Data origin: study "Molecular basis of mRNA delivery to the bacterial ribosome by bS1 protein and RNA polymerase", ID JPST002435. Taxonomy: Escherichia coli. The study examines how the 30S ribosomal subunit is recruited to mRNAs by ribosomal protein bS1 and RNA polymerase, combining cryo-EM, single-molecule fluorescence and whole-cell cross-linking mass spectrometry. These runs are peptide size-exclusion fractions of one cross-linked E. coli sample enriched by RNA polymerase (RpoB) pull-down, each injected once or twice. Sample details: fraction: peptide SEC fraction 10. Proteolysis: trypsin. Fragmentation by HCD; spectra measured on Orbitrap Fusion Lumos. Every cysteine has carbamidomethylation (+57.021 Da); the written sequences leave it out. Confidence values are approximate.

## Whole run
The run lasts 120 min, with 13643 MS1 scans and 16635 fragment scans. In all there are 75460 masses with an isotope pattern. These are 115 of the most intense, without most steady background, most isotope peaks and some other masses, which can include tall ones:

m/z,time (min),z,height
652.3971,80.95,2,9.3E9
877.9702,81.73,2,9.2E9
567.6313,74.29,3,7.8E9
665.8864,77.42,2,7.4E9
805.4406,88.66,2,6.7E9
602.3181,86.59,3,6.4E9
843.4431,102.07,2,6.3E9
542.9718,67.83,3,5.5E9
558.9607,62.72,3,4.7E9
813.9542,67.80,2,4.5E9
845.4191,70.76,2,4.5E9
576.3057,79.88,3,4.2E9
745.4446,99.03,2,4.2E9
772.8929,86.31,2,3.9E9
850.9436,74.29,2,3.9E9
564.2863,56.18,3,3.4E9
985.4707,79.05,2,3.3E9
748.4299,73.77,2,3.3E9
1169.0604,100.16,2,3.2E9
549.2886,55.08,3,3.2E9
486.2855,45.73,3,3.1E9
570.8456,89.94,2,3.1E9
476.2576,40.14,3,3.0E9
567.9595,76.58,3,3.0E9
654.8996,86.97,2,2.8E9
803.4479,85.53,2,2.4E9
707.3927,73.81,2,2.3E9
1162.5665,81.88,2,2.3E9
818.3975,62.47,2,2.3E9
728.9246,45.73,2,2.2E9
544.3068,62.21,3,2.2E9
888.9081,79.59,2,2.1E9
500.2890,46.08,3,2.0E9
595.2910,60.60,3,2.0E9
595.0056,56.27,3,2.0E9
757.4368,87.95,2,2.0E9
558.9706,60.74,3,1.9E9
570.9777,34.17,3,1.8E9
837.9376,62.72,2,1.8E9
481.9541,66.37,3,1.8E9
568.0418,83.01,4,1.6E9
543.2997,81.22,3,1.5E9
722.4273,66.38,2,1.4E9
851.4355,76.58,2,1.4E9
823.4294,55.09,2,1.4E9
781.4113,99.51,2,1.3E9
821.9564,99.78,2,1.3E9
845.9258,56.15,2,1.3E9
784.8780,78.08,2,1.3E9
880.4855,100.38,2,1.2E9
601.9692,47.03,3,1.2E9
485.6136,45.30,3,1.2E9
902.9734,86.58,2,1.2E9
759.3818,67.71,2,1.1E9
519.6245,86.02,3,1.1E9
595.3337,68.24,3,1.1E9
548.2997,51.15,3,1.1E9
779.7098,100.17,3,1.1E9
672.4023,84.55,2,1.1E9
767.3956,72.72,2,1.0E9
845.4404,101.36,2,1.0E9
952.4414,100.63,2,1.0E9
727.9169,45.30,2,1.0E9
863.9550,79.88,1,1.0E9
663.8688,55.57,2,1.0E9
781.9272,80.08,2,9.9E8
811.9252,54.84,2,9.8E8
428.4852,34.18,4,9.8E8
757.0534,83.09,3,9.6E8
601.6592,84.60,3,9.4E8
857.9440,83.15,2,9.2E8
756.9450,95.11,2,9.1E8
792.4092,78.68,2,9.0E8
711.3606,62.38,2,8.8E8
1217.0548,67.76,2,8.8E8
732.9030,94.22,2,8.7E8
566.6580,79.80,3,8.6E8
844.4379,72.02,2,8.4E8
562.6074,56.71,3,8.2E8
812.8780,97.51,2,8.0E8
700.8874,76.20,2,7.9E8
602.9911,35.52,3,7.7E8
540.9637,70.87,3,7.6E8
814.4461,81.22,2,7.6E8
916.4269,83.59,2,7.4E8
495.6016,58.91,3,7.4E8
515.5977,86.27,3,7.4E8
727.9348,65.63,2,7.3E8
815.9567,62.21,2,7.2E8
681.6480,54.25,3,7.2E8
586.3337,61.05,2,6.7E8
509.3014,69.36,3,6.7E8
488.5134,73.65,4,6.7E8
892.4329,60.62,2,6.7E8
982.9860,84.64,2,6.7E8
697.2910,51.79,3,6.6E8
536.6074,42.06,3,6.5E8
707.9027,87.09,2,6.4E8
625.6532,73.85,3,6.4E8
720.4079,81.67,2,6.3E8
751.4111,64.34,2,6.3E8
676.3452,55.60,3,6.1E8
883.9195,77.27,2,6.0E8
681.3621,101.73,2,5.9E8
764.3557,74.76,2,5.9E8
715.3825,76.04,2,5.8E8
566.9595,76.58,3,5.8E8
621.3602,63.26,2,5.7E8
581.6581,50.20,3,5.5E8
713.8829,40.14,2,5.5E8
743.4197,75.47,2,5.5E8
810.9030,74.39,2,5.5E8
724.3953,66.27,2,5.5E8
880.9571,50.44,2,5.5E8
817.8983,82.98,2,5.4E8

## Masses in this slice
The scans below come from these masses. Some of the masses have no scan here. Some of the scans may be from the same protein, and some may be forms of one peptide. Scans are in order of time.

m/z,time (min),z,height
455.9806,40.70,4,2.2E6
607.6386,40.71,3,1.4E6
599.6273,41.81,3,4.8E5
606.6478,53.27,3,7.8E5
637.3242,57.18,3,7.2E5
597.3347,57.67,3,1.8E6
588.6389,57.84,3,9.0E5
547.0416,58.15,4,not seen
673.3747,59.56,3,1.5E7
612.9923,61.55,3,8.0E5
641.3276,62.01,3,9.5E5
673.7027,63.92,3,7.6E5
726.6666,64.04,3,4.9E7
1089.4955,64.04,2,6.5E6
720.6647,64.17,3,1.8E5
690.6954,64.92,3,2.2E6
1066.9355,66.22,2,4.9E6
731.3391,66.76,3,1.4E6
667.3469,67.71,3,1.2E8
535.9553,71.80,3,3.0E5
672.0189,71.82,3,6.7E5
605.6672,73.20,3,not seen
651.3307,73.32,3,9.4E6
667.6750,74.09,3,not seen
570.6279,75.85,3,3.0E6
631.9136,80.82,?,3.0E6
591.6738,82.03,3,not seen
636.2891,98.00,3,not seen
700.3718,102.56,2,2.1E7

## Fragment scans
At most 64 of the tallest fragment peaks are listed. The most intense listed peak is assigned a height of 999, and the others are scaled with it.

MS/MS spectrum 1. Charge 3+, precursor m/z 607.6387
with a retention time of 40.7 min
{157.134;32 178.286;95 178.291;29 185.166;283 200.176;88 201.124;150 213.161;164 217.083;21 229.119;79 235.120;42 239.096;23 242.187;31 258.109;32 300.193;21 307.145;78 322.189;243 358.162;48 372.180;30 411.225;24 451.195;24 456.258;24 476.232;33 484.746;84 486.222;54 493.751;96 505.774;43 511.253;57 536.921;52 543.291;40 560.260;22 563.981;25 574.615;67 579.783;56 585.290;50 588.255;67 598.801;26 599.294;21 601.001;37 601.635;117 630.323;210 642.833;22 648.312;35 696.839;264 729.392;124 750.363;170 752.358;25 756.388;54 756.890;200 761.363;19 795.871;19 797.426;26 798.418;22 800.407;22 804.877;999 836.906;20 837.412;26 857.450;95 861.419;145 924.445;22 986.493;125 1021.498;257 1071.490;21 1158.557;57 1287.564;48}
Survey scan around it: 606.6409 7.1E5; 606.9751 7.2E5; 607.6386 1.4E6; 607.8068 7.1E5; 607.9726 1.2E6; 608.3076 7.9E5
Best match: VLSEPHHPSGELTDFR, near certain
Peak identities: {"804.877": "y14^2", "185.166": "a2", "696.839": "y12^2", "1021.498": "y9", "322.189": "y2", "750.363": "b14^2", "213.161": "b2", "201.124": "int LS", "861.419": "y15^2", "601.635": "parent-H2O^3", "574.615": "y15^3", "1158.557": "y10", "511.253": "y9^2", "579.783": "y10^2", "536.921": "y14^3", "585.290": "int PSGELT", "235.120": "int PH", "648.312": "y11^2", "372.180": "int PHH", "837.412": "y7", "752.358": "y13-H2O^2", "411.225": "b4-H2O", "451.195": "int SEPH", "800.407": "b7", "924.445": "y8", "300.193": "b3", "217.083": "int SE", "795.871": "y14-H2O^2", "761.363": "y13^2"}

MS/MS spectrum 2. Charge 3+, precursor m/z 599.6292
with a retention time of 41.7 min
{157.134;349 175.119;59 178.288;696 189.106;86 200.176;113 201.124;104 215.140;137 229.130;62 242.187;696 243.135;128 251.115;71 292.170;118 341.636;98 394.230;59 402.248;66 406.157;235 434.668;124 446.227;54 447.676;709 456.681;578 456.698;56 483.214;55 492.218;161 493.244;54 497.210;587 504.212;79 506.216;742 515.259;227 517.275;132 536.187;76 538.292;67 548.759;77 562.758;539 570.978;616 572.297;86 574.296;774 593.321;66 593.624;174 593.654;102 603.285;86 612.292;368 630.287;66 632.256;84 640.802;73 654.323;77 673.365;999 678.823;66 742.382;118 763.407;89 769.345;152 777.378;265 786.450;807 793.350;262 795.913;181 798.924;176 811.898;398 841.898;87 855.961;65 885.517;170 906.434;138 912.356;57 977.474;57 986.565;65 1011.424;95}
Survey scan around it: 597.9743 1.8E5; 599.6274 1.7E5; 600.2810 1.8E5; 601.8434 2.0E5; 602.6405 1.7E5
Best match: M(+15.99)QAHS(-18.01)EETVIVGDNLR, toss-up or M(+15.99)QAHSE(-18.01)ETVIVGDNLR, long shot or M(+15.99)QAHSEE(-18.01)TVIVGDNLR, long shot
Peak identities for the leading candidate: {"673.365": "y6", "786.450": "y7", "574.296": "y5", "506.216": "b9^2", "447.676": "b8-H2O^2", "497.210": "b9-H2O^2", "456.681": "b8^2", "562.758": "b10^2", "612.292": "b11^2", "406.157": "b7^2", "593.624": "parent-H2O^3", "885.517": "y8", "517.275": "y4", "201.124": "int TV", "341.636": "b6^2", "1011.424": "b9", "603.285": "b11-H2O^2", "640.802": "b12^2", "402.248": "y3", "986.565": "y9", "175.119": "y1", "912.356": "b8"}

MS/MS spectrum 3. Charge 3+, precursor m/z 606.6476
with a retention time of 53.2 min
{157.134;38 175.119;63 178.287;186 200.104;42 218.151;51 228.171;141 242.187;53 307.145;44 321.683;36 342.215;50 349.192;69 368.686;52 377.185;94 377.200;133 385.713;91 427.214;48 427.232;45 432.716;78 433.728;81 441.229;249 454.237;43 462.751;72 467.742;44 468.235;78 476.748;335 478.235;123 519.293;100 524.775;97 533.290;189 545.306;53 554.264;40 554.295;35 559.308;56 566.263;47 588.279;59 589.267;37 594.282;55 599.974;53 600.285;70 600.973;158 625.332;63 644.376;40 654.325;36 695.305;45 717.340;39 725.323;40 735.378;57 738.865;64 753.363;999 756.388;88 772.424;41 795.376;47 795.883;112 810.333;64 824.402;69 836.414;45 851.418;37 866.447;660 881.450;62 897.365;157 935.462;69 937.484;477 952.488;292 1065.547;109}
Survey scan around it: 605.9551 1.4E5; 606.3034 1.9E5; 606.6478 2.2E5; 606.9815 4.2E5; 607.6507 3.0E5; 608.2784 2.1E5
Best match: VKNPDAQQAIFQEMAK, near certain
Peak identities: {"753.363": "y6", "866.447": "y7", "937.484": "y8", "476.748": "b9^2", "952.488": "b9", "441.229": "b8^2", "533.290": "b10^2", "600.973": "parent-NH3^3", "228.171": "b2", "377.200": "b7^2", "478.235": "y4", "795.883": "y14^2", "1065.547": "y9", "524.775": "b10-NH3^2", "377.185": "y6^2", "433.728": "y7^2", "468.235": "b9-NH3^2", "432.716": "b8-NH3^2", "349.192": "y3", "935.462": "b9-NH3", "738.865": "y13^2", "625.332": "b6", "881.450": "b8", "588.279": "y5-H2O", "735.378": "b13^2", "368.686": "b7-NH3^2", "218.151": "y2", "342.215": "b3", "836.414": "b15^2", "467.742": "b9-H2O^2", "200.104": "int AQ", "589.267": "y5-NH3", "851.418": "y15-NH3^2", "554.295": "b5"}

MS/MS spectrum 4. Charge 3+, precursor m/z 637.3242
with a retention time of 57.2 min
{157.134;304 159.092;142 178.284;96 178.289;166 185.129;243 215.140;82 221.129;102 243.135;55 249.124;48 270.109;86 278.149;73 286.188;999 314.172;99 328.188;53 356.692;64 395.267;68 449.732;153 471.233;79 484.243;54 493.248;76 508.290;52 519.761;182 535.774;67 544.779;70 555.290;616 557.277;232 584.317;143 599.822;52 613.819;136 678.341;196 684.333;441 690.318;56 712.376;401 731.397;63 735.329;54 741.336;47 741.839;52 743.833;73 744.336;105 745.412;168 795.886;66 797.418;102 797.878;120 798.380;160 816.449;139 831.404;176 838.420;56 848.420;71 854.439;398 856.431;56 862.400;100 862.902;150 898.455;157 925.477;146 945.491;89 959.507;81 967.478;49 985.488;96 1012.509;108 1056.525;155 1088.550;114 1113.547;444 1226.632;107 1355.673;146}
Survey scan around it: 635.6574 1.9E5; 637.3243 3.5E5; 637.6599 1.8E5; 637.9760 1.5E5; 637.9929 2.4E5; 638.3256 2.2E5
Best match: RADQIQWSAGIEPGDPR(+14.02), very likely
Peak identities: {"286.188": "y2", "555.290": "y5", "1113.547": "b10", "684.333": "y6", "712.376": "b6", "854.439": "y8", "557.277": "b10^2", "678.341": "b12^2", "519.761": "b9-H2O^2", "898.455": "b7", "1056.525": "b9", "449.732": "b7^2", "925.477": "y9", "1355.673": "b12", "584.317": "b5", "159.092": "immonium W", "613.819": "b11^2", "1012.509": "y10", "1226.632": "b11", "797.418": "y7", "985.488": "b8", "270.109": "int PGD", "215.140": "int IE-CO", "471.233": "b4", "493.248": "b8^2", "278.149": "y5^2", "356.692": "b6^2", "243.135": "int IE", "484.243": "b8-H2O^2", "967.478": "b8-H2O"}

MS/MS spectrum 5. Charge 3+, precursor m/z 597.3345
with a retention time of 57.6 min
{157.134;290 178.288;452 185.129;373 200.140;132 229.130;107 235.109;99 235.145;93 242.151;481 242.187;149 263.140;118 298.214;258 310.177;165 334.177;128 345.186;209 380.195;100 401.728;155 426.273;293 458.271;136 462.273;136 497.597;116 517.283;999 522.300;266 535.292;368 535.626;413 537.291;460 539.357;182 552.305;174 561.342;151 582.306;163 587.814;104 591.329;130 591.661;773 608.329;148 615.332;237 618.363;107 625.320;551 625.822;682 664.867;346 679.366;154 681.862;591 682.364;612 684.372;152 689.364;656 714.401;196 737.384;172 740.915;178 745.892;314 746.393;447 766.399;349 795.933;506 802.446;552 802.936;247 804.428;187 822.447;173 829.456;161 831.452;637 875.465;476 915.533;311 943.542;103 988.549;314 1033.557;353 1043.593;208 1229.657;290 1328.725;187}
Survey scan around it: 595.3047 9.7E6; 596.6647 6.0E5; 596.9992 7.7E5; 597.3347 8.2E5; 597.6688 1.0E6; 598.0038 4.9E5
Best match: KAYVVGEGALIHELYK, near certain
Peak identities: {"591.661": "parent-NH3^3", "689.364": "y5", "831.452": "y15^2", "802.446": "y6", "795.933": "y14^2", "242.151": "int GAL", "875.465": "b9", "664.867": "y12^2", "988.549": "b10", "915.533": "y7", "1229.657": "y11", "522.300": "y9^2", "615.332": "y11^2", "345.186": "y5^2", "1043.593": "y9", "714.401": "y13^2", "804.428": "b8", "1328.725": "y12", "740.915": "b14^2", "552.305": "y4", "822.447": "b15^2", "310.177": "y2", "401.728": "y6^2", "684.372": "b13^2", "561.342": "b5", "462.273": "b4", "458.271": "y7^2", "200.140": "b2", "591.329": "parent-H2O^3", "334.177": "int AYV", "263.140": "int YV", "618.363": "b6", "380.195": "int IHE", "235.109": "int AY", "235.145": "int YV-CO"}
Probably co-isolated: ALLQISEPGLSAAPHQR, charge 3, m/z 596.67; its peaks: b2 185.129, b3 298.214, b4 426.273, y4 537.291, b5 539.357, y5 608.329, y6 679.366, y7 766.399, y10 1033.557

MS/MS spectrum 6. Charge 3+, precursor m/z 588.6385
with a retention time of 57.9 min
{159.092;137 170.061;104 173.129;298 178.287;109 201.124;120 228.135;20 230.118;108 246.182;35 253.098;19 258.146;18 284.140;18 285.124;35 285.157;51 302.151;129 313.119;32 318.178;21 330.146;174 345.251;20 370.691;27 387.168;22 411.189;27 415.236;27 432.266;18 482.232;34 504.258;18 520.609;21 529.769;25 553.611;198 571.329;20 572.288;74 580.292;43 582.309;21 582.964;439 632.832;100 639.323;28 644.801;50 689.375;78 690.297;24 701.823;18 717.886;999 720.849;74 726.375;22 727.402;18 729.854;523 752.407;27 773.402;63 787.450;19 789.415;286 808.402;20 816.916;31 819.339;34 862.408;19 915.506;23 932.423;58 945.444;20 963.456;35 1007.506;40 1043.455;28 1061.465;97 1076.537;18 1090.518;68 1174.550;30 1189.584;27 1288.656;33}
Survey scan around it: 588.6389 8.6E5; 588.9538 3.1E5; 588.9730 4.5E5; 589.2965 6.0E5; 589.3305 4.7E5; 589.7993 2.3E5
Best match: WE(+14.02)GITRPYSAEDVVK, very likely
Peak identities: {"717.886": "y13^2", "582.964": "parent-NH3^3", "173.129": "y3^2", "789.415": "y14^2", "330.146": "b2", "159.092": "immonium W", "302.151": "a2", "632.832": "y11^2", "689.375": "y12^2", "1007.506": "y9", "246.182": "y2", "370.691": "b6-NH3^2", "387.168": "b3", "582.309": "y10^2", "345.251": "y3", "701.823": "b12-NH3^2", "504.258": "y9^2"}

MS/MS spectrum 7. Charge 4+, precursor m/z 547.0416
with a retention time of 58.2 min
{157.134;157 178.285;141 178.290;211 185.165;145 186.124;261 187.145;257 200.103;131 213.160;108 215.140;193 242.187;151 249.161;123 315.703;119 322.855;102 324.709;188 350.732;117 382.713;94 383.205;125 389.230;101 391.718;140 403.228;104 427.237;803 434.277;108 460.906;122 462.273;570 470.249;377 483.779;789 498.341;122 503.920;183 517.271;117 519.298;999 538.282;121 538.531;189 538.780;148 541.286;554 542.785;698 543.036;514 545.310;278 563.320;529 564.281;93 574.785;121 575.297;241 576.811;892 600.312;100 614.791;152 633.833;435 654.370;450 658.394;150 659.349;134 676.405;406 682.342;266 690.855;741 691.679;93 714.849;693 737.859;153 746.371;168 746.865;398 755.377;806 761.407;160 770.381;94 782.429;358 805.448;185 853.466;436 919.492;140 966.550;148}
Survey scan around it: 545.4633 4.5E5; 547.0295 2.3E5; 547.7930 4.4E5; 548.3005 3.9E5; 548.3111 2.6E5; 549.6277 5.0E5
Best match: GKYITIENNDALAQLAGHTR, near certain
Peak identities: {"519.298": "y10^2", "576.811": "y11^2", "755.377": "y14^2", "427.237": "y8^2", "483.779": "y9^2", "690.855": "y13^2", "542.785": "parent-NH3^4", "462.273": "b4", "541.286": "y5", "563.320": "b5", "543.036": "parent-NH3^4 M+1", "654.370": "y6", "853.466": "y8", "633.833": "y12^2", "676.405": "b6", "746.865": "y14-NH3^2", "470.249": "y4", "782.429": "y7", "545.310": "b5-H2O", "682.342": "y13-NH3^2", "186.124": "b2", "187.145": "int IT-CO", "575.297": "y16^3", "215.140": "int IT", "805.448": "b7", "503.920": "y14^3", "746.371": "y14-H2O^2", "658.394": "b6-H2O", "966.550": "y9", "391.718": "y7^2", "919.492": "b8", "200.103": "int AQ", "383.205": "y7-NH3^2", "460.906": "y13^3", "574.785": "b10^2", "517.271": "b9^2", "434.277": "a4", "403.228": "b7^2", "322.855": "y9^3", "382.713": "y7-H2O^2"}

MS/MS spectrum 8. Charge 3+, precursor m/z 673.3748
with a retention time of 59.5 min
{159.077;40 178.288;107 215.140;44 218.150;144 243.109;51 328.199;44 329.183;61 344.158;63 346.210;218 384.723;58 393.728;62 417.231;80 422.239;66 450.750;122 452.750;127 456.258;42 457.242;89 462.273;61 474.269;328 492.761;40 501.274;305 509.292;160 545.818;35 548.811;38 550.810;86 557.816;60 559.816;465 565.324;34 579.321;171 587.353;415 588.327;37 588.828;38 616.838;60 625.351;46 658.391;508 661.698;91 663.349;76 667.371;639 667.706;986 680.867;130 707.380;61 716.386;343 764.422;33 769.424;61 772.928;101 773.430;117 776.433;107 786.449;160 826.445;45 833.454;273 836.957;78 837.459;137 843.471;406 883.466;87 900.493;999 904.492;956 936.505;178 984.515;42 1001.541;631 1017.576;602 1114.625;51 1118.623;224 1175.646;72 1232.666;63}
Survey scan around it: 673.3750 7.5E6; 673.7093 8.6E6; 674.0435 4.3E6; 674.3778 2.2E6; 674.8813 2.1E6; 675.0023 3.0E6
Best match: KGYINSLGALTGGQALQQAK, near certain
Peak identities: {"900.493": "y9", "667.706": "parent-NH3^3", "904.492": "b9", "667.371": "parent-H2O^3", "1001.541": "y10", "1017.576": "b10", "658.391": "y6", "559.816": "b11^2", "587.353": "y5", "843.471": "y8", "716.386": "b15^2", "474.269": "y4", "501.274": "y10^2", "833.454": "b8", "1118.623": "b11", "346.210": "y3", "936.505": "b19^2", "579.321": "b12-H2O^2", "786.449": "y7", "509.292": "b10^2", "218.150": "y2", "837.459": "b17^2 M+1", "680.867": "b14^2", "452.750": "b9^2", "450.750": "y9^2", "773.430": "b16^2 M+1", "776.433": "b7", "772.928": "b16^2", "457.242": "y4-NH3", "883.466": "y9-NH3", "550.810": "b11-H2O^2", "417.231": "b8^2", "836.957": "b17^2", "663.349": "b6", "1175.646": "b12", "422.239": "y8^2", "1232.666": "b13", "344.158": "int TGGQ", "393.728": "y7^2", "707.380": "b15-H2O^2", "329.183": "y3-NH3", "462.273": "b4", "769.424": "y7-NH3", "616.838": "b13^2", "557.816": "y11^2", "243.109": "int GGQ", "1114.625": "y11", "826.445": "y8-NH3", "215.140": "int LT", "328.199": "y3-H2O", "456.258": "y4-H2O", "984.515": "y10-NH3", "492.761": "y10-NH3^2", "159.077": "int TG", "548.811": "y11-H2O^2", "588.828": "b12^2 M+1", "588.327": "b12^2", "764.422": "b16-NH3^2"}

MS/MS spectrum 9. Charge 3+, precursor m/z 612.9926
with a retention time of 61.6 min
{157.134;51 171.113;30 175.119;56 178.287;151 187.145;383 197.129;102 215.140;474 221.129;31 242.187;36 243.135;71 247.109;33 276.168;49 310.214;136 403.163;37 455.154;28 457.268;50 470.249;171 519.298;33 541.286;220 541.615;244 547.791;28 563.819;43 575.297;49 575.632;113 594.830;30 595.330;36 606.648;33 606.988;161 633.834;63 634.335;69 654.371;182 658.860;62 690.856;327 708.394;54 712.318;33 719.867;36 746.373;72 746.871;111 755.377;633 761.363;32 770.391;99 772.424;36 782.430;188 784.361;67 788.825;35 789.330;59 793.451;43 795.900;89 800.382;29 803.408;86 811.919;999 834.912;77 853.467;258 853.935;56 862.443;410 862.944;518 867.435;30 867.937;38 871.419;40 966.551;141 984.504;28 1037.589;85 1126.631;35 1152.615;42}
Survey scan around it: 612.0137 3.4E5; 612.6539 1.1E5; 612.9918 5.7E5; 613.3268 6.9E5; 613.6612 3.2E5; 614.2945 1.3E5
Relative to scan 7, this peptide measures about 348.18 Da lighter. Shared peaks include scan 7's y7, y8, y9, y10^2, y12^2, y13^2, y14^2 and y16^3. Shifted by that mass: that scan's b5 to 215.140 (b2 here), b7 to 457.268 (b4 here).
Best match: ITIENNDALAQLAGHTR, near certain
Peak identities: {"811.919": "y15^2", "755.377": "y14^2", "862.944": "y16^2 M+1", "215.140": "b2", "862.443": "y16^2", "187.145": "a2", "690.856": "y13^2", "853.467": "y8", "541.615": "y15^3", "541.286": "y5", "782.430": "y7", "654.371": "y6", "470.249": "y4", "606.988": "parent-H2O^3", "966.551": "y9", "310.214": "b3-H2O", "746.871": "y14-H2O^2 M+1", "197.129": "b2-H2O", "803.408": "y15-NH3^2", "1037.589": "y10", "746.373": "y14-H2O^2", "243.135": "int IE", "634.335": "y12^2 M+1", "633.834": "y12^2", "853.935": "y16-NH3^2", "175.119": "y1", "457.268": "b4", "575.297": "y16^3", "276.168": "y2", "1152.615": "y11", "871.419": "b8", "519.298": "y10^2", "800.382": "b7", "984.504": "b9"}

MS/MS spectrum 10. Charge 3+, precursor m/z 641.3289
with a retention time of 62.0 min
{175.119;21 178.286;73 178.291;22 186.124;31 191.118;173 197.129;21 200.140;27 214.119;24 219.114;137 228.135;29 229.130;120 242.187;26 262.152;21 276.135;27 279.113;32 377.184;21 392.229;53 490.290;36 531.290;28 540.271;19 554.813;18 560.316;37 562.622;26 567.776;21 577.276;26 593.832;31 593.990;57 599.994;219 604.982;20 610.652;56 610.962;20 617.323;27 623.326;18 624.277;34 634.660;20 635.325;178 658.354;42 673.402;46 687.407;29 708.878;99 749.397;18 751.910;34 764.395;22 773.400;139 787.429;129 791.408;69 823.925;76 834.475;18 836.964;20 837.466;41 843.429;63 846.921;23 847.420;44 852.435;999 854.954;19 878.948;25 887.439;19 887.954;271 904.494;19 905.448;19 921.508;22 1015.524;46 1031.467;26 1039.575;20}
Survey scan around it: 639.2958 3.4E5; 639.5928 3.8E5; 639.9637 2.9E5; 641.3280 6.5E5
Best match: FAGTETERLEDLNSLAR, near certain
Peak identities: {"852.435": "y15^2", "887.954": "y16^2", "635.325": "parent-H2O^3", "191.118": "a2", "773.400": "y13^2", "219.114": "b2", "229.130": "y2-NH3", "708.878": "y12^2", "823.925": "y14^2", "843.429": "y15-H2O^2", "673.402": "y6", "658.354": "y11^2", "560.316": "y5", "593.832": "y10^2", "228.135": "int LN", "276.135": "b3", "200.140": "int LN-CO", "878.948": "y16-H2O^2", "764.395": "y13-H2O^2", "567.776": "b10^2", "175.119": "y1", "377.184": "b4"}

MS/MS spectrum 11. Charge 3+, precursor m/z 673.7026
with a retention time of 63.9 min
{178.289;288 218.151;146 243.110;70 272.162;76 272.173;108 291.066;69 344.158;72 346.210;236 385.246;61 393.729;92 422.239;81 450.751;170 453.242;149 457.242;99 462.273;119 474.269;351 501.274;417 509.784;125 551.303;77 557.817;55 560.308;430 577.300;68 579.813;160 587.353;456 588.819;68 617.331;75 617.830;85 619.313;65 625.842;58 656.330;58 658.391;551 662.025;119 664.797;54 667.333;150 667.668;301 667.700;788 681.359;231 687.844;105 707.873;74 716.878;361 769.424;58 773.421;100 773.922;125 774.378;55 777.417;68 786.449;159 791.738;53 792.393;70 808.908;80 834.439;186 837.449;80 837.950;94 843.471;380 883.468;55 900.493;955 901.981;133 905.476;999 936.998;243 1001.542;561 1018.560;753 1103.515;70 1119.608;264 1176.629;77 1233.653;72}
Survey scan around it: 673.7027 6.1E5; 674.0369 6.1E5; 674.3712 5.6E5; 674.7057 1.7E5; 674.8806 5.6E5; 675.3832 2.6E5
Compared with scan 8, the neutral mass is about 0.98 Da heavier. The peaks in common include that scan's y7^2, y8, y8^2, y9, y9^2, y10, y10^2 and y11^2. Moved by the same mass, divided by the ion's charge: scan 8's b7 to 777.417, b8 to 834.439, b9 to 905.476, b9^2 to 453.242, b10 to 1018.560.
Best match: KGYIN(+0.98)SLGALTGGQALQQAK, near certain
Peak identities: {"905.476": "b9", "900.493": "y9", "667.700": "parent-H2O^3", "1018.560": "b10", "1001.542": "y10", "658.391": "y6", "587.353": "y5", "560.308": "b11^2", "501.274": "y10^2", "843.471": "y8", "716.878": "b15^2", "474.269": "y4", "1119.608": "b11", "936.998": "b19^2", "346.210": "y3", "681.359": "b14^2", "834.439": "b8", "450.751": "y9^2", "579.813": "b12-H2O^2", "786.449": "y7", "453.242": "b9^2", "218.151": "y2", "509.784": "b10^2", "773.922": "b16^2 M+1", "462.273": "b4", "773.421": "b16^2", "457.242": "y4-NH3", "837.950": "b17^2 M+1", "393.729": "y7^2", "617.830": "b13^2 M+1", "422.239": "y8^2", "837.449": "b17^2", "1176.629": "b12", "551.303": "b11-H2O^2", "272.162": "int LTG", "617.331": "b13^2", "707.873": "b15-H2O^2", "344.158": "int TGGQ", "1233.653": "b13", "243.110": "int GGQ", "577.300": "b5", "588.819": "b12^2", "777.417": "b7", "769.424": "y7-NH3", "557.817": "y11^2", "883.468": "y9-NH3"}

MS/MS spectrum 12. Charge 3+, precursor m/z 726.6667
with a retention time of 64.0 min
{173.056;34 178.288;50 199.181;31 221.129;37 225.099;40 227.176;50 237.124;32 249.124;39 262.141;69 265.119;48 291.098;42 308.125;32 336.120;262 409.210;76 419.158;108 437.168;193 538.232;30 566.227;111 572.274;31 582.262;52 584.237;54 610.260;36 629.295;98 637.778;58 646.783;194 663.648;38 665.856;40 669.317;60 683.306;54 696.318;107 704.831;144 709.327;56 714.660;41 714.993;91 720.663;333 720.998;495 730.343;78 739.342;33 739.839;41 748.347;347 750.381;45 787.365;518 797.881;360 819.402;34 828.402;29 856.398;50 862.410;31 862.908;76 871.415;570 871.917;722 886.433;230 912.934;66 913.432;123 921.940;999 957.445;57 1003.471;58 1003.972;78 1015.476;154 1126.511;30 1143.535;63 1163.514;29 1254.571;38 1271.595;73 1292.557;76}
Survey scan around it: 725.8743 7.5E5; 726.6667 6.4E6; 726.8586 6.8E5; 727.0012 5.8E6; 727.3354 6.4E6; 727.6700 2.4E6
Best match: DGYTFVSHQQEVGTGYFDK, near certain
Peak identities: {"921.940": "y16^2", "871.917": "y15^2 M+1", "871.415": "y15^2", "787.365": "y7", "720.998": "parent-NH3^3", "797.881": "y14^2", "748.347": "y13^2", "720.663": "parent-H2O^3", "336.120": "b3", "886.433": "y8", "646.783": "b11^2", "437.168": "b4", "1015.476": "y9", "704.831": "y12^2", "913.432": "y16-NH3^2", "566.227": "b5-H2O", "419.158": "b4-H2O", "696.318": "b12^2", "629.295": "y5", "1003.972": "y17^2 M+1", "730.343": "y6", "1292.557": "b11", "409.210": "y3", "862.908": "y15-NH3^2", "1271.595": "y11", "262.141": "y2", "912.934": "y16-H2O^2", "1143.535": "y10", "669.317": "y17^3", "637.778": "b11-H2O^2", "1003.471": "y17^2", "584.237": "b5", "683.306": "b6", "582.262": "b10^2", "265.119": "int YT", "739.839": "y13-NH3^2", "225.099": "int SH", "249.124": "int TF", "1254.571": "y11-NH3", "221.129": "int TF-CO", "173.056": "b2", "739.342": "y13-H2O^2", "237.124": "int YT-CO", "308.125": "a3", "862.410": "y15-H2O^2", "572.274": "y4", "1126.511": "y10-NH3", "1163.514": "b10"}

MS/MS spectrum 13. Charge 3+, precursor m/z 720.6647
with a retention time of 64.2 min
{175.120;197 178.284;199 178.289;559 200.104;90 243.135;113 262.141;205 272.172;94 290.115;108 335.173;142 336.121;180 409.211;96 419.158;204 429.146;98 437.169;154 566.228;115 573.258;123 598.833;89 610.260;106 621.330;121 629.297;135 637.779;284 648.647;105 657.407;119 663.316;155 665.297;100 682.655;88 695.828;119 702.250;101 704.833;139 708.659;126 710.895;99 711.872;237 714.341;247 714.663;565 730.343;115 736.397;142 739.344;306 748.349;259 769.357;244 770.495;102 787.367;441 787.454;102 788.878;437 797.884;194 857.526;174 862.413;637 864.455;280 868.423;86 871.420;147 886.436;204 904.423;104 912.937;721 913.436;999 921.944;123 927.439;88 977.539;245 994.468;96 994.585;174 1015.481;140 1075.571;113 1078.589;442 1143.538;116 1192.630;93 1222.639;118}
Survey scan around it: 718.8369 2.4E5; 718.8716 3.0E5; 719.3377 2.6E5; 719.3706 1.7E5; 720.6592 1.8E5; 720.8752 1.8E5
Best match: no peptide assigned

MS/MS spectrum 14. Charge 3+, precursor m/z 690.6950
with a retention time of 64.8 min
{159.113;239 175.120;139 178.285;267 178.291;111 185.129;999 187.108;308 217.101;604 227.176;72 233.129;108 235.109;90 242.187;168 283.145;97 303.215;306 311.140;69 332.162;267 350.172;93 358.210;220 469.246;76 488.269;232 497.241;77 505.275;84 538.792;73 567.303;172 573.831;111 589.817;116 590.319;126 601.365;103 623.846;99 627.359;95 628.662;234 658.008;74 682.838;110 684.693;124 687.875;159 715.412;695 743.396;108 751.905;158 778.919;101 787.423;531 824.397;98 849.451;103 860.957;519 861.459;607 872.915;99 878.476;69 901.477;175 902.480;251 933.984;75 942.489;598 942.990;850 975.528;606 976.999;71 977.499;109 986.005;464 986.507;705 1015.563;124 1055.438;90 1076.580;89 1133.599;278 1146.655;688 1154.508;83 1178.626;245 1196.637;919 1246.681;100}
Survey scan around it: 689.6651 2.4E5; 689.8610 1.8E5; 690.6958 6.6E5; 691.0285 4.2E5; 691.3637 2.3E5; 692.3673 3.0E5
Best match: VSYFAQQLGTPYPISDKR, near certain
Peak identities: {"942.990": "y16^2 M+1", "986.507": "y17^2 M+1", "715.412": "y6", "861.459": "y15^2 M+1", "975.528": "y8", "942.489": "y16^2", "787.423": "y14^2", "860.957": "y15^2", "986.005": "y17^2", "187.108": "b2", "303.215": "y2", "1133.599": "y10", "332.162": "b3-H2O", "159.113": "a2", "628.662": "y16^3", "488.269": "y8^2", "358.210": "y6^2", "567.303": "y10^2", "687.875": "y12^2", "751.905": "y13^2", "175.120": "y1", "684.693": "parent-H2O^3", "977.499": "y17-NH3^2", "743.396": "y13-NH3^2", "1246.681": "y11", "623.846": "y11^2", "824.397": "b7", "283.145": "int YF-CO", "350.172": "b3", "1076.580": "y9", "505.275": "y4", "497.241": "b4", "469.246": "a4", "933.984": "y16-NH3^2", "538.792": "y9^2", "976.999": "y17-H2O^2", "878.476": "y7", "311.140": "int YF"}

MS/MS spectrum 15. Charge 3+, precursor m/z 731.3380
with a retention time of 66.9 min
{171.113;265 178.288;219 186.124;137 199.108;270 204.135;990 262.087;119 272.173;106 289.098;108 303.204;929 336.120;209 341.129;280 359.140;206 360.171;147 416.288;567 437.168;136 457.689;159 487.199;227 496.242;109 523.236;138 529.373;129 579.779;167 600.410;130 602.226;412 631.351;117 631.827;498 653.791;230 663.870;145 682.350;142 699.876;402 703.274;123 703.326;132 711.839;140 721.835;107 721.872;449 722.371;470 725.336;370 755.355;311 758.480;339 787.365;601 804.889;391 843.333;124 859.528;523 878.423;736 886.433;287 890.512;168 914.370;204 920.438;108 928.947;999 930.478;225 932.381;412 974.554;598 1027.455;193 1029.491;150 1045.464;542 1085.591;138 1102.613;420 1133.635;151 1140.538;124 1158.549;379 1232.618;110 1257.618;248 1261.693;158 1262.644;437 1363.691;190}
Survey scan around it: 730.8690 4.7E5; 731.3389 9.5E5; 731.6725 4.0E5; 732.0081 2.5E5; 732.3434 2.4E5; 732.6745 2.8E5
Best match: DGYTFVSHQQE(+14.02)VGTGYFDK, toss-up
Peak identities: {"928.947": "y16^2", "878.423": "y15^2", "787.365": "y7", "804.889": "y14^2", "725.336": "parent-H2O^3", "755.355": "y13^2", "886.433": "y8", "653.791": "b11^2", "336.120": "b3", "1029.491": "y9", "711.839": "y12^2", "437.168": "b4", "703.326": "b12^2", "920.438": "y16-NH3^2"}

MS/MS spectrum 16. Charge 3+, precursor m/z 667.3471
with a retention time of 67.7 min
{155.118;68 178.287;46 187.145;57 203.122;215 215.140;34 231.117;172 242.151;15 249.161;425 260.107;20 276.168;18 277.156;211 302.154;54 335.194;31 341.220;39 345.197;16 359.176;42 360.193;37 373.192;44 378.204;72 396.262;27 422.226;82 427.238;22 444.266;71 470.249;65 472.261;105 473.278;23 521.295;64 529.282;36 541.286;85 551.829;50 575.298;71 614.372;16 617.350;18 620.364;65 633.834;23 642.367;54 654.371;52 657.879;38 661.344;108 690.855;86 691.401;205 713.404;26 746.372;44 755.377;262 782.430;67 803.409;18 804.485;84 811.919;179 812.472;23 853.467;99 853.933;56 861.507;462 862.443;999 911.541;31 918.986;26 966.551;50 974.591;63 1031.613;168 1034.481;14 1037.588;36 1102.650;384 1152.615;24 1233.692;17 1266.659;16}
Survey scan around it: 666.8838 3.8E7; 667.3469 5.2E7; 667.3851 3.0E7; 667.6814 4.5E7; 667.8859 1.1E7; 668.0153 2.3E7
Against scan 9, the neutral mass is about 163.06 Da heavier. Recurring here: scan 9's y10, y11, y12^2, y13^2, y14^2, y15^2, y16^2 and y16^3. Shifted by that mass: that scan's b2 to 378.204 (b3 here), b8 to 1034.481 (b9 here).
Best match: YITIENNDALAQLAGHTR, near certain
Peak identities: {"862.443": "y16^2", "249.161": "a2", "755.377": "y14^2", "277.156": "b2", "811.919": "y15^2", "661.344": "parent-H2O^3", "853.467": "y8", "690.855": "y13^2", "541.286": "y5", "378.204": "b3", "575.298": "y16^3", "782.430": "y7", "470.249": "y4", "187.145": "int IT-CO", "853.933": "b16-H2O^2", "654.371": "y6", "966.551": "y9", "746.372": "y14-H2O^2", "360.193": "b3-H2O", "1037.588": "y10", "215.140": "int IT", "918.986": "y17^2", "1152.615": "y11", "633.834": "y12^2", "473.278": "b4-H2O", "427.238": "y8^2", "803.409": "y15-NH3^2", "276.168": "y2", "1266.659": "y12", "242.151": "int QL", "1034.481": "b9"}

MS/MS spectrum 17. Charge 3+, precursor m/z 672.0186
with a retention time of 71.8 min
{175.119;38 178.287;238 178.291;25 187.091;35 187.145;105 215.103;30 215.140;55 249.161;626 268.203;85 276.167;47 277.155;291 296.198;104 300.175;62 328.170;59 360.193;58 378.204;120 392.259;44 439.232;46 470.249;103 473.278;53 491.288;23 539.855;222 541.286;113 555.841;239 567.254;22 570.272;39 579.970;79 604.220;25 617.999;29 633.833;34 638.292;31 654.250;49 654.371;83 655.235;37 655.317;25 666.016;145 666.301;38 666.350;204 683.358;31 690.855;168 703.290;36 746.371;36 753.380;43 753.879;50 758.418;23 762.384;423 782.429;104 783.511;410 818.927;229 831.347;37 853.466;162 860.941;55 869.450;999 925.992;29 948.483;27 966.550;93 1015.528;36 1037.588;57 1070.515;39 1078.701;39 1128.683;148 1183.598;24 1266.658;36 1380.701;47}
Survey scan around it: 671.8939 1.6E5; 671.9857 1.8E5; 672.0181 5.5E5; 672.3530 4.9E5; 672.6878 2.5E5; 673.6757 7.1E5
Relative to scan 16, the neutral mass is about 14.01 Da heavier. Shared peaks include scan 16's y6, y7, y8, y9, y10, y12, y12^2 and y13^2. Moved by the same mass, divided by the ion's charge: scan 16's y14^2 to 762.384, y15^2 to 818.927, y16^2 to 869.450, y16^3 to 579.970, y17^2 to 925.992.
Best match: YITIE(+14.02)NNDALAQLAGHTR, very likely
Peak identities: {"869.450": "y16^2", "249.161": "a2", "762.384": "y14^2", "277.155": "b2", "818.927": "y15^2", "666.350": "parent-NH3^3", "690.855": "y13^2", "853.466": "y8", "666.016": "parent-H2O^3", "378.204": "b3", "541.286": "y5", "187.145": "int IT-CO", "782.429": "y7", "470.249": "y4", "966.550": "y9", "654.371": "y6", "579.970": "y16^3", "360.193": "b3-H2O", "1037.588": "y10", "215.140": "int IT", "860.941": "b16-H2O^2", "473.278": "b4-H2O", "753.879": "y14-H2O^2 M+1", "1380.701": "y13", "276.167": "y2", "753.380": "y14-H2O^2", "175.119": "y1", "1266.658": "y12", "633.833": "y12^2", "925.992": "y17^2", "491.288": "b4"}

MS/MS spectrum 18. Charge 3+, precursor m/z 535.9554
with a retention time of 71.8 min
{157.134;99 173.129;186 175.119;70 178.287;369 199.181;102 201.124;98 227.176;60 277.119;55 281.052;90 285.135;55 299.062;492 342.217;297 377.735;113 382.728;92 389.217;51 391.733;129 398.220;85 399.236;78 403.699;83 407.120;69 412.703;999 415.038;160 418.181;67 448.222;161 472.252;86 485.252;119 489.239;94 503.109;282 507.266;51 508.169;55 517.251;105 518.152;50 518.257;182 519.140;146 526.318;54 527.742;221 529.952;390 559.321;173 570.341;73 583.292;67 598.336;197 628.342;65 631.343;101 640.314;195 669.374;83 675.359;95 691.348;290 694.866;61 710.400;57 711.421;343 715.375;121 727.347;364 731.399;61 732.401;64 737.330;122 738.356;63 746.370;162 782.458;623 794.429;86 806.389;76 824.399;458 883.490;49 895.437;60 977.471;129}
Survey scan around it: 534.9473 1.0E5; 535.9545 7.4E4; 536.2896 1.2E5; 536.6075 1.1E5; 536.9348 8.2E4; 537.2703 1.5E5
Best match: SLFHLIAPSGYCIK, near certain
Peak identities: {"412.703": "y7^2", "782.458": "b7", "824.399": "y7", "529.952": "parent-H2O^3", "727.347": "y6", "711.421": "b6", "598.336": "b5", "640.314": "y5", "173.129": "a2", "448.222": "y8^2", "391.733": "b7^2", "485.252": "b4", "199.181": "int LI-CO", "201.124": "b2", "382.728": "b7-H2O^2", "398.220": "int LFH", "403.699": "y7-H2O^2", "806.389": "y7-H2O", "570.341": "a5", "583.292": "y4", "895.437": "y8", "227.176": "int LI", "285.135": "int FH"}

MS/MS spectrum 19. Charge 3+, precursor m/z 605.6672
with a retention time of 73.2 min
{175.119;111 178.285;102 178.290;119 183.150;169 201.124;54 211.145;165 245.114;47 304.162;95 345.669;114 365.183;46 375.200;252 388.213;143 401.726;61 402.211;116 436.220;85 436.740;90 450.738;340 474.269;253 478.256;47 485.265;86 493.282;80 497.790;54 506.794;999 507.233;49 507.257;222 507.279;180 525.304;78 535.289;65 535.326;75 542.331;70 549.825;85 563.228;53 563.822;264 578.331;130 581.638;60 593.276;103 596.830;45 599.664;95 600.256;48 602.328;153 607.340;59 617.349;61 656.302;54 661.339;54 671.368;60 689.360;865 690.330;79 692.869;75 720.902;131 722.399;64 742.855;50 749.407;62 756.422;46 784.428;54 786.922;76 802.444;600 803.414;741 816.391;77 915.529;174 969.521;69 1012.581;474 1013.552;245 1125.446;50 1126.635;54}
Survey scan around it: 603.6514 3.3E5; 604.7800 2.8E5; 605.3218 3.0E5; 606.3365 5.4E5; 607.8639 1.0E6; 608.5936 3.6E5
Best match: MFKGEPLPLLSQVAER, near certain
Peak identities: {"506.794": "y9^2", "689.360": "y6", "803.414": "b7", "802.444": "y7", "1012.581": "y9", "450.738": "b8^2", "563.822": "b10^2", "474.269": "y4", "375.200": "y3", "1013.552": "b9", "507.279": "b9^2", "915.529": "y8", "183.150": "int PL-CO", "211.145": "int PL", "602.328": "y5", "720.902": "b13^2", "402.211": "b7^2", "345.669": "b6^2", "175.119": "y1", "593.276": "b5", "599.664": "parent-H2O^3", "304.162": "y2", "690.330": "b6", "401.726": "y7^2", "671.368": "b12^2", "607.340": "b11^2", "784.428": "y7-H2O", "1126.635": "b10", "497.790": "y9-H2O^2", "201.124": "int LS", "756.422": "b14^2"}

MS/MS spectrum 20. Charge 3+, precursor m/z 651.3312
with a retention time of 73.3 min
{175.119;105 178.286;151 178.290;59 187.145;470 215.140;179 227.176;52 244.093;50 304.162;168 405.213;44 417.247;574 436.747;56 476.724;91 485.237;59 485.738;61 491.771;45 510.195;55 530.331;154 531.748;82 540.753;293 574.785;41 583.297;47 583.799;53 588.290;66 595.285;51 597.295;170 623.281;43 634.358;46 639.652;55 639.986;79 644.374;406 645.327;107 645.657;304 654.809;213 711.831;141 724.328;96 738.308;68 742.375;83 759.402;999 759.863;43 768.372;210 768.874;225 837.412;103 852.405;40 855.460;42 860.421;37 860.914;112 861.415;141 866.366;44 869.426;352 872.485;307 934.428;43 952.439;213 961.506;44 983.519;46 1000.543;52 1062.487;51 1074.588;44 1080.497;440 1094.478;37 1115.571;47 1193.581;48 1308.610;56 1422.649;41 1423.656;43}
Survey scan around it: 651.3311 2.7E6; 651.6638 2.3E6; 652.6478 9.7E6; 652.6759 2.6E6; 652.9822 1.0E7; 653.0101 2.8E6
Best match: TLNEHELDQLDNIIER, near certain
Peak identities: {"759.402": "y6", "417.247": "y3", "187.145": "a2", "1080.497": "b9", "644.374": "y5", "869.426": "y14^2", "872.485": "y7", "645.657": "parent-NH3^3", "540.753": "b9^2", "768.874": "b13^2 M+1", "952.439": "b8", "654.809": "b11^2", "768.372": "b13^2", "215.140": "b2", "597.295": "b10^2", "304.162": "y2", "530.331": "y4", "861.415": "y14-NH3^2 M+1", "711.831": "b12^2", "860.914": "y14-NH3^2", "645.327": "parent-H2O^3", "175.119": "y1", "837.412": "b7", "724.328": "b6", "476.724": "b8^2", "742.375": "y6-NH3", "531.748": "b9-H2O^2", "588.290": "b10-H2O^2", "1308.610": "b11", "436.747": "y7^2", "510.195": "int NEHE", "1000.543": "y8", "227.176": "int II", "1062.487": "b9-H2O", "595.285": "b5", "244.093": "int NE", "1193.581": "b10", "1115.571": "y9", "983.519": "y8-NH3", "491.771": "y8-H2O^2", "934.428": "b8-H2O", "1423.656": "b12 M+1", "759.863": "b13-NH3^2", "855.460": "y7-NH3", "1422.649": "b12", "860.421": "y14-H2O^2"}

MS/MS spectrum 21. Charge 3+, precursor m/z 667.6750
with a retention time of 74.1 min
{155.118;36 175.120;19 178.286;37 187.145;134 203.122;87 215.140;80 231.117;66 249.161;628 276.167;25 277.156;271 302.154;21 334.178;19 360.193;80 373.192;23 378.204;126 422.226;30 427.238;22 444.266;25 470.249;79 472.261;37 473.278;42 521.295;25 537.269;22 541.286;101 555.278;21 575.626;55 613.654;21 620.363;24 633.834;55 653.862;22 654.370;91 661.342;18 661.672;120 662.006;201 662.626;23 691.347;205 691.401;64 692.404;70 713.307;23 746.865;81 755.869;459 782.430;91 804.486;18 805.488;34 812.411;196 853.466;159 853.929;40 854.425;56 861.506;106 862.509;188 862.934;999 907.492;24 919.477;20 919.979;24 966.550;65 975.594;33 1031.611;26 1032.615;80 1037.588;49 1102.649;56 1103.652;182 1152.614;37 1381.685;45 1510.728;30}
Against scan 16, the neutral mass is about 0.98 Da heavier. The peaks in common include that scan's y6, y7, y8, y8^2, y9, y10, y11 and y12^2. Moved by the same mass, divided by the ion's charge: scan 16's y13^2 to 691.347, y14^2 to 755.869, y15^2 to 812.411, y16^2 to 862.934, y16^3 to 575.626.
Best match: YITIEN(+0.98)NDALAQLAGHTR, very likely or YITIENN(+0.98)DALAQLAGHTR, long shot
Peak identities for the leading candidate: {"862.934": "y16^2", "249.161": "a2", "755.869": "y14^2", "277.156": "b2", "691.347": "y13^2", "662.006": "parent-H2O^3 M+1", "812.411": "y15^2", "853.466": "y8", "187.145": "int IT-CO", "378.204": "b3", "661.672": "parent-H2O^3", "541.286": "y5", "782.430": "y7", "654.370": "y6", "746.865": "y14-H2O^2", "215.140": "int IT", "360.193": "b3-H2O", "470.249": "y4", "966.550": "y9", "854.425": "b16-H2O^2", "633.834": "y12^2", "575.626": "y16^3", "1037.588": "y10", "1381.685": "y13", "473.278": "b4-H2O", "853.929": "y16-H2O^2", "1152.614": "y11", "1510.728": "y14", "276.167": "y2", "919.979": "y17^2 M+1", "427.238": "y8^2", "919.477": "y17^2", "175.120": "y1"}

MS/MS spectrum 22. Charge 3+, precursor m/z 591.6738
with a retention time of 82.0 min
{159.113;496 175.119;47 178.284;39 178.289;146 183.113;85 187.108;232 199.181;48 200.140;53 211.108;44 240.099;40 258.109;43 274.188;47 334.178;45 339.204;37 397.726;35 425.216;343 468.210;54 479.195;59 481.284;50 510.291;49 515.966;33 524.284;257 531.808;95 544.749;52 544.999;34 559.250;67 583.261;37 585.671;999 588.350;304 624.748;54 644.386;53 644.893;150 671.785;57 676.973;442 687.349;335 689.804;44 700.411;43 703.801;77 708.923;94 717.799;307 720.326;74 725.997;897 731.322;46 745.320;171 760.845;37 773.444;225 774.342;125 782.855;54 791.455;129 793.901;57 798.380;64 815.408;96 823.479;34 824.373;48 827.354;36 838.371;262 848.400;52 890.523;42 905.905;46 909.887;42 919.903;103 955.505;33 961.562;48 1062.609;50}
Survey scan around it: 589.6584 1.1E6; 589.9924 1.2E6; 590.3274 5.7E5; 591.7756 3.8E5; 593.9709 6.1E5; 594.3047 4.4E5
Best match: QVEQILTAVFNINKR, near certain
Peak identities: {"585.671": "parent-H2O^3", "588.350": "y10^2", "773.444": "y13^2", "644.893": "y11^2", "791.455": "y6", "531.808": "y9^2", "708.923": "y12^2", "468.210": "b4-NH3", "200.140": "a2", "644.386": "y5", "1062.609": "y9", "481.284": "y8^2", "961.562": "y8", "175.119": "y1", "211.108": "b2-NH3", "700.411": "y12-NH3^2", "890.523": "y7", "515.966": "y13^3"}

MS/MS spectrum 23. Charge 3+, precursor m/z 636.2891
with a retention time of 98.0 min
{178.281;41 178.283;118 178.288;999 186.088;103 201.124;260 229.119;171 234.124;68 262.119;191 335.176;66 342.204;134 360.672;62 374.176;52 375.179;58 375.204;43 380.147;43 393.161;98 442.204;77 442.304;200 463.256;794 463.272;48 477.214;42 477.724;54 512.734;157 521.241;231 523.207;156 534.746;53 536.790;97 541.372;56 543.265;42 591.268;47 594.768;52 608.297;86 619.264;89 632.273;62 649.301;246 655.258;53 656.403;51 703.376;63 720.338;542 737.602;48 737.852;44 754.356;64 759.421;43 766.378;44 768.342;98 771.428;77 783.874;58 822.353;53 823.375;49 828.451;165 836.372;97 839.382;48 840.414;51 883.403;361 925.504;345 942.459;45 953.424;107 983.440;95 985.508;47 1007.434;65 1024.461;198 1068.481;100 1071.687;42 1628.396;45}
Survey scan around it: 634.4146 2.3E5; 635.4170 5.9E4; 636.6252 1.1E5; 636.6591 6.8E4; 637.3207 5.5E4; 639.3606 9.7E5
Best match: FNMFDLANAYAQGEGMK, near certain
Peak identities: {"720.338": "y7", "883.403": "y8", "649.301": "y6", "521.241": "y5", "1024.461": "b9", "262.119": "b2", "523.207": "b4-NH3", "953.424": "b8", "1068.481": "y10", "768.342": "b6", "393.161": "b3", "442.204": "y8^2", "234.124": "a2", "335.176": "y3", "1007.434": "b9-NH3", "632.273": "y6-NH3", "360.672": "y7^2", "477.724": "y9^2", "655.258": "b5", "534.746": "y10^2", "822.353": "b7-NH3", "823.375": "y15^2", "839.382": "b7"}

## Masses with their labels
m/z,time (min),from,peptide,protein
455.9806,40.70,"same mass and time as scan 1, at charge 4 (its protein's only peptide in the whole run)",VLSEPHHPSGELTDFR,yccX (rests on one peptide)
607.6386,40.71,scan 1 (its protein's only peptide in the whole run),VLSEPHHPSGELTDFR,yccX (rests on one peptide)
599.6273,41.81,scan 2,M(+15.99)QAHS(-18.01)EETVIVGDNLR (site uncertain),nagD
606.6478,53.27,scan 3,VKNPDAQQAIFQEMAK,hrpA
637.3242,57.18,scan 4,RADQIQWSAGIEPGDPR(+14.02),aceA
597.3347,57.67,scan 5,KAYVVGEGALIHELYK,nagD
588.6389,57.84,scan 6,WE(+14.02)GITRPYSAEDVVK,aceA
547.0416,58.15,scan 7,GKYITIENNDALAQLAGHTR,fnr
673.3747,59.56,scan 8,KGYINSLGALTGGQALQQAK,aceA
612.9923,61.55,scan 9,ITIENNDALAQLAGHTR,fnr
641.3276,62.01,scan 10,FAGTETERLEDLNSLAR,ldcA
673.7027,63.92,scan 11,KGYIN(+0.98)SLGALTGGQALQQAK,aceA
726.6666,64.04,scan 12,DGYTFVSHQQEVGTGYFDK,aceA
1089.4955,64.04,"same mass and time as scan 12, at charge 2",DGYTFVSHQQEVGTGYFDK,aceA
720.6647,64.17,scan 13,unknown,-
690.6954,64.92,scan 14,VSYFAQQLGTPYPISDKR,hrpA
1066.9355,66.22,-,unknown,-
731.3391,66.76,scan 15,DGYTFVSHQQE(+14.02)VGTGYFDK (only a guess),"aceA, if the peptide is right"
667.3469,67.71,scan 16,YITIENNDALAQLAGHTR,fnr
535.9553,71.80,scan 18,SLFHLIAPSGYCIK,ldcA
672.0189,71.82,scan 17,YITIE(+14.02)NNDALAQLAGHTR,fnr
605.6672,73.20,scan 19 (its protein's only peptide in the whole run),MFKGEPLPLLSQVAER,ugpQ (rests on one peptide)
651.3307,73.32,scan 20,TLNEHELDQLDNIIER,fnr
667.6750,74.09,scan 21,YITIEN(+0.98)NDALAQLAGHTR (site uncertain),fnr
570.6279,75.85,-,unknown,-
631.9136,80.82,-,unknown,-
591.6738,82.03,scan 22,QVEQILTAVFNINKR,hrpA
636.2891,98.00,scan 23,FNMFDLANAYAQGEGMK,aceA
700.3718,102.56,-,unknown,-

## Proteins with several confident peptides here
- Scans 2 and 5: 2 peptides of Ribonucleotide monophosphatase NagD (nagD, P0AF25). These scans cover residues 86-101 and 189-204 of its 250 residues.
- Scans 3, 14 and 22: 3 peptides of ATP-dependent RNA helicase HrpA (hrpA, P43329). These scans cover residues 37-52, 1155-1169 and 1273-1290 of its 1300 residues.
- Scans 4, 6, 8, 11, 12 and 23: 5 peptides of Isocitrate lyase (aceA, P0A9G6). These scans cover residues 20-34, 63-82, 130-146, 360-376 and 392-410 of its 434 residues. Scan 15 may belong here too.
- Scans 7, 9, 16, 17, 20 and 21: 4 peptides of Fumarate and nitrate reduction regulatory protein (fnr, P0A9E7). These scans cover residues 33-48 and 228-247 of its 250 residues.
- Scans 10 and 18: 2 peptides of Murein tetrapeptide carboxypeptidase (ldcA, Q8XDJ8). These scans cover residues 2-15 and 46-62 of its 304 residues.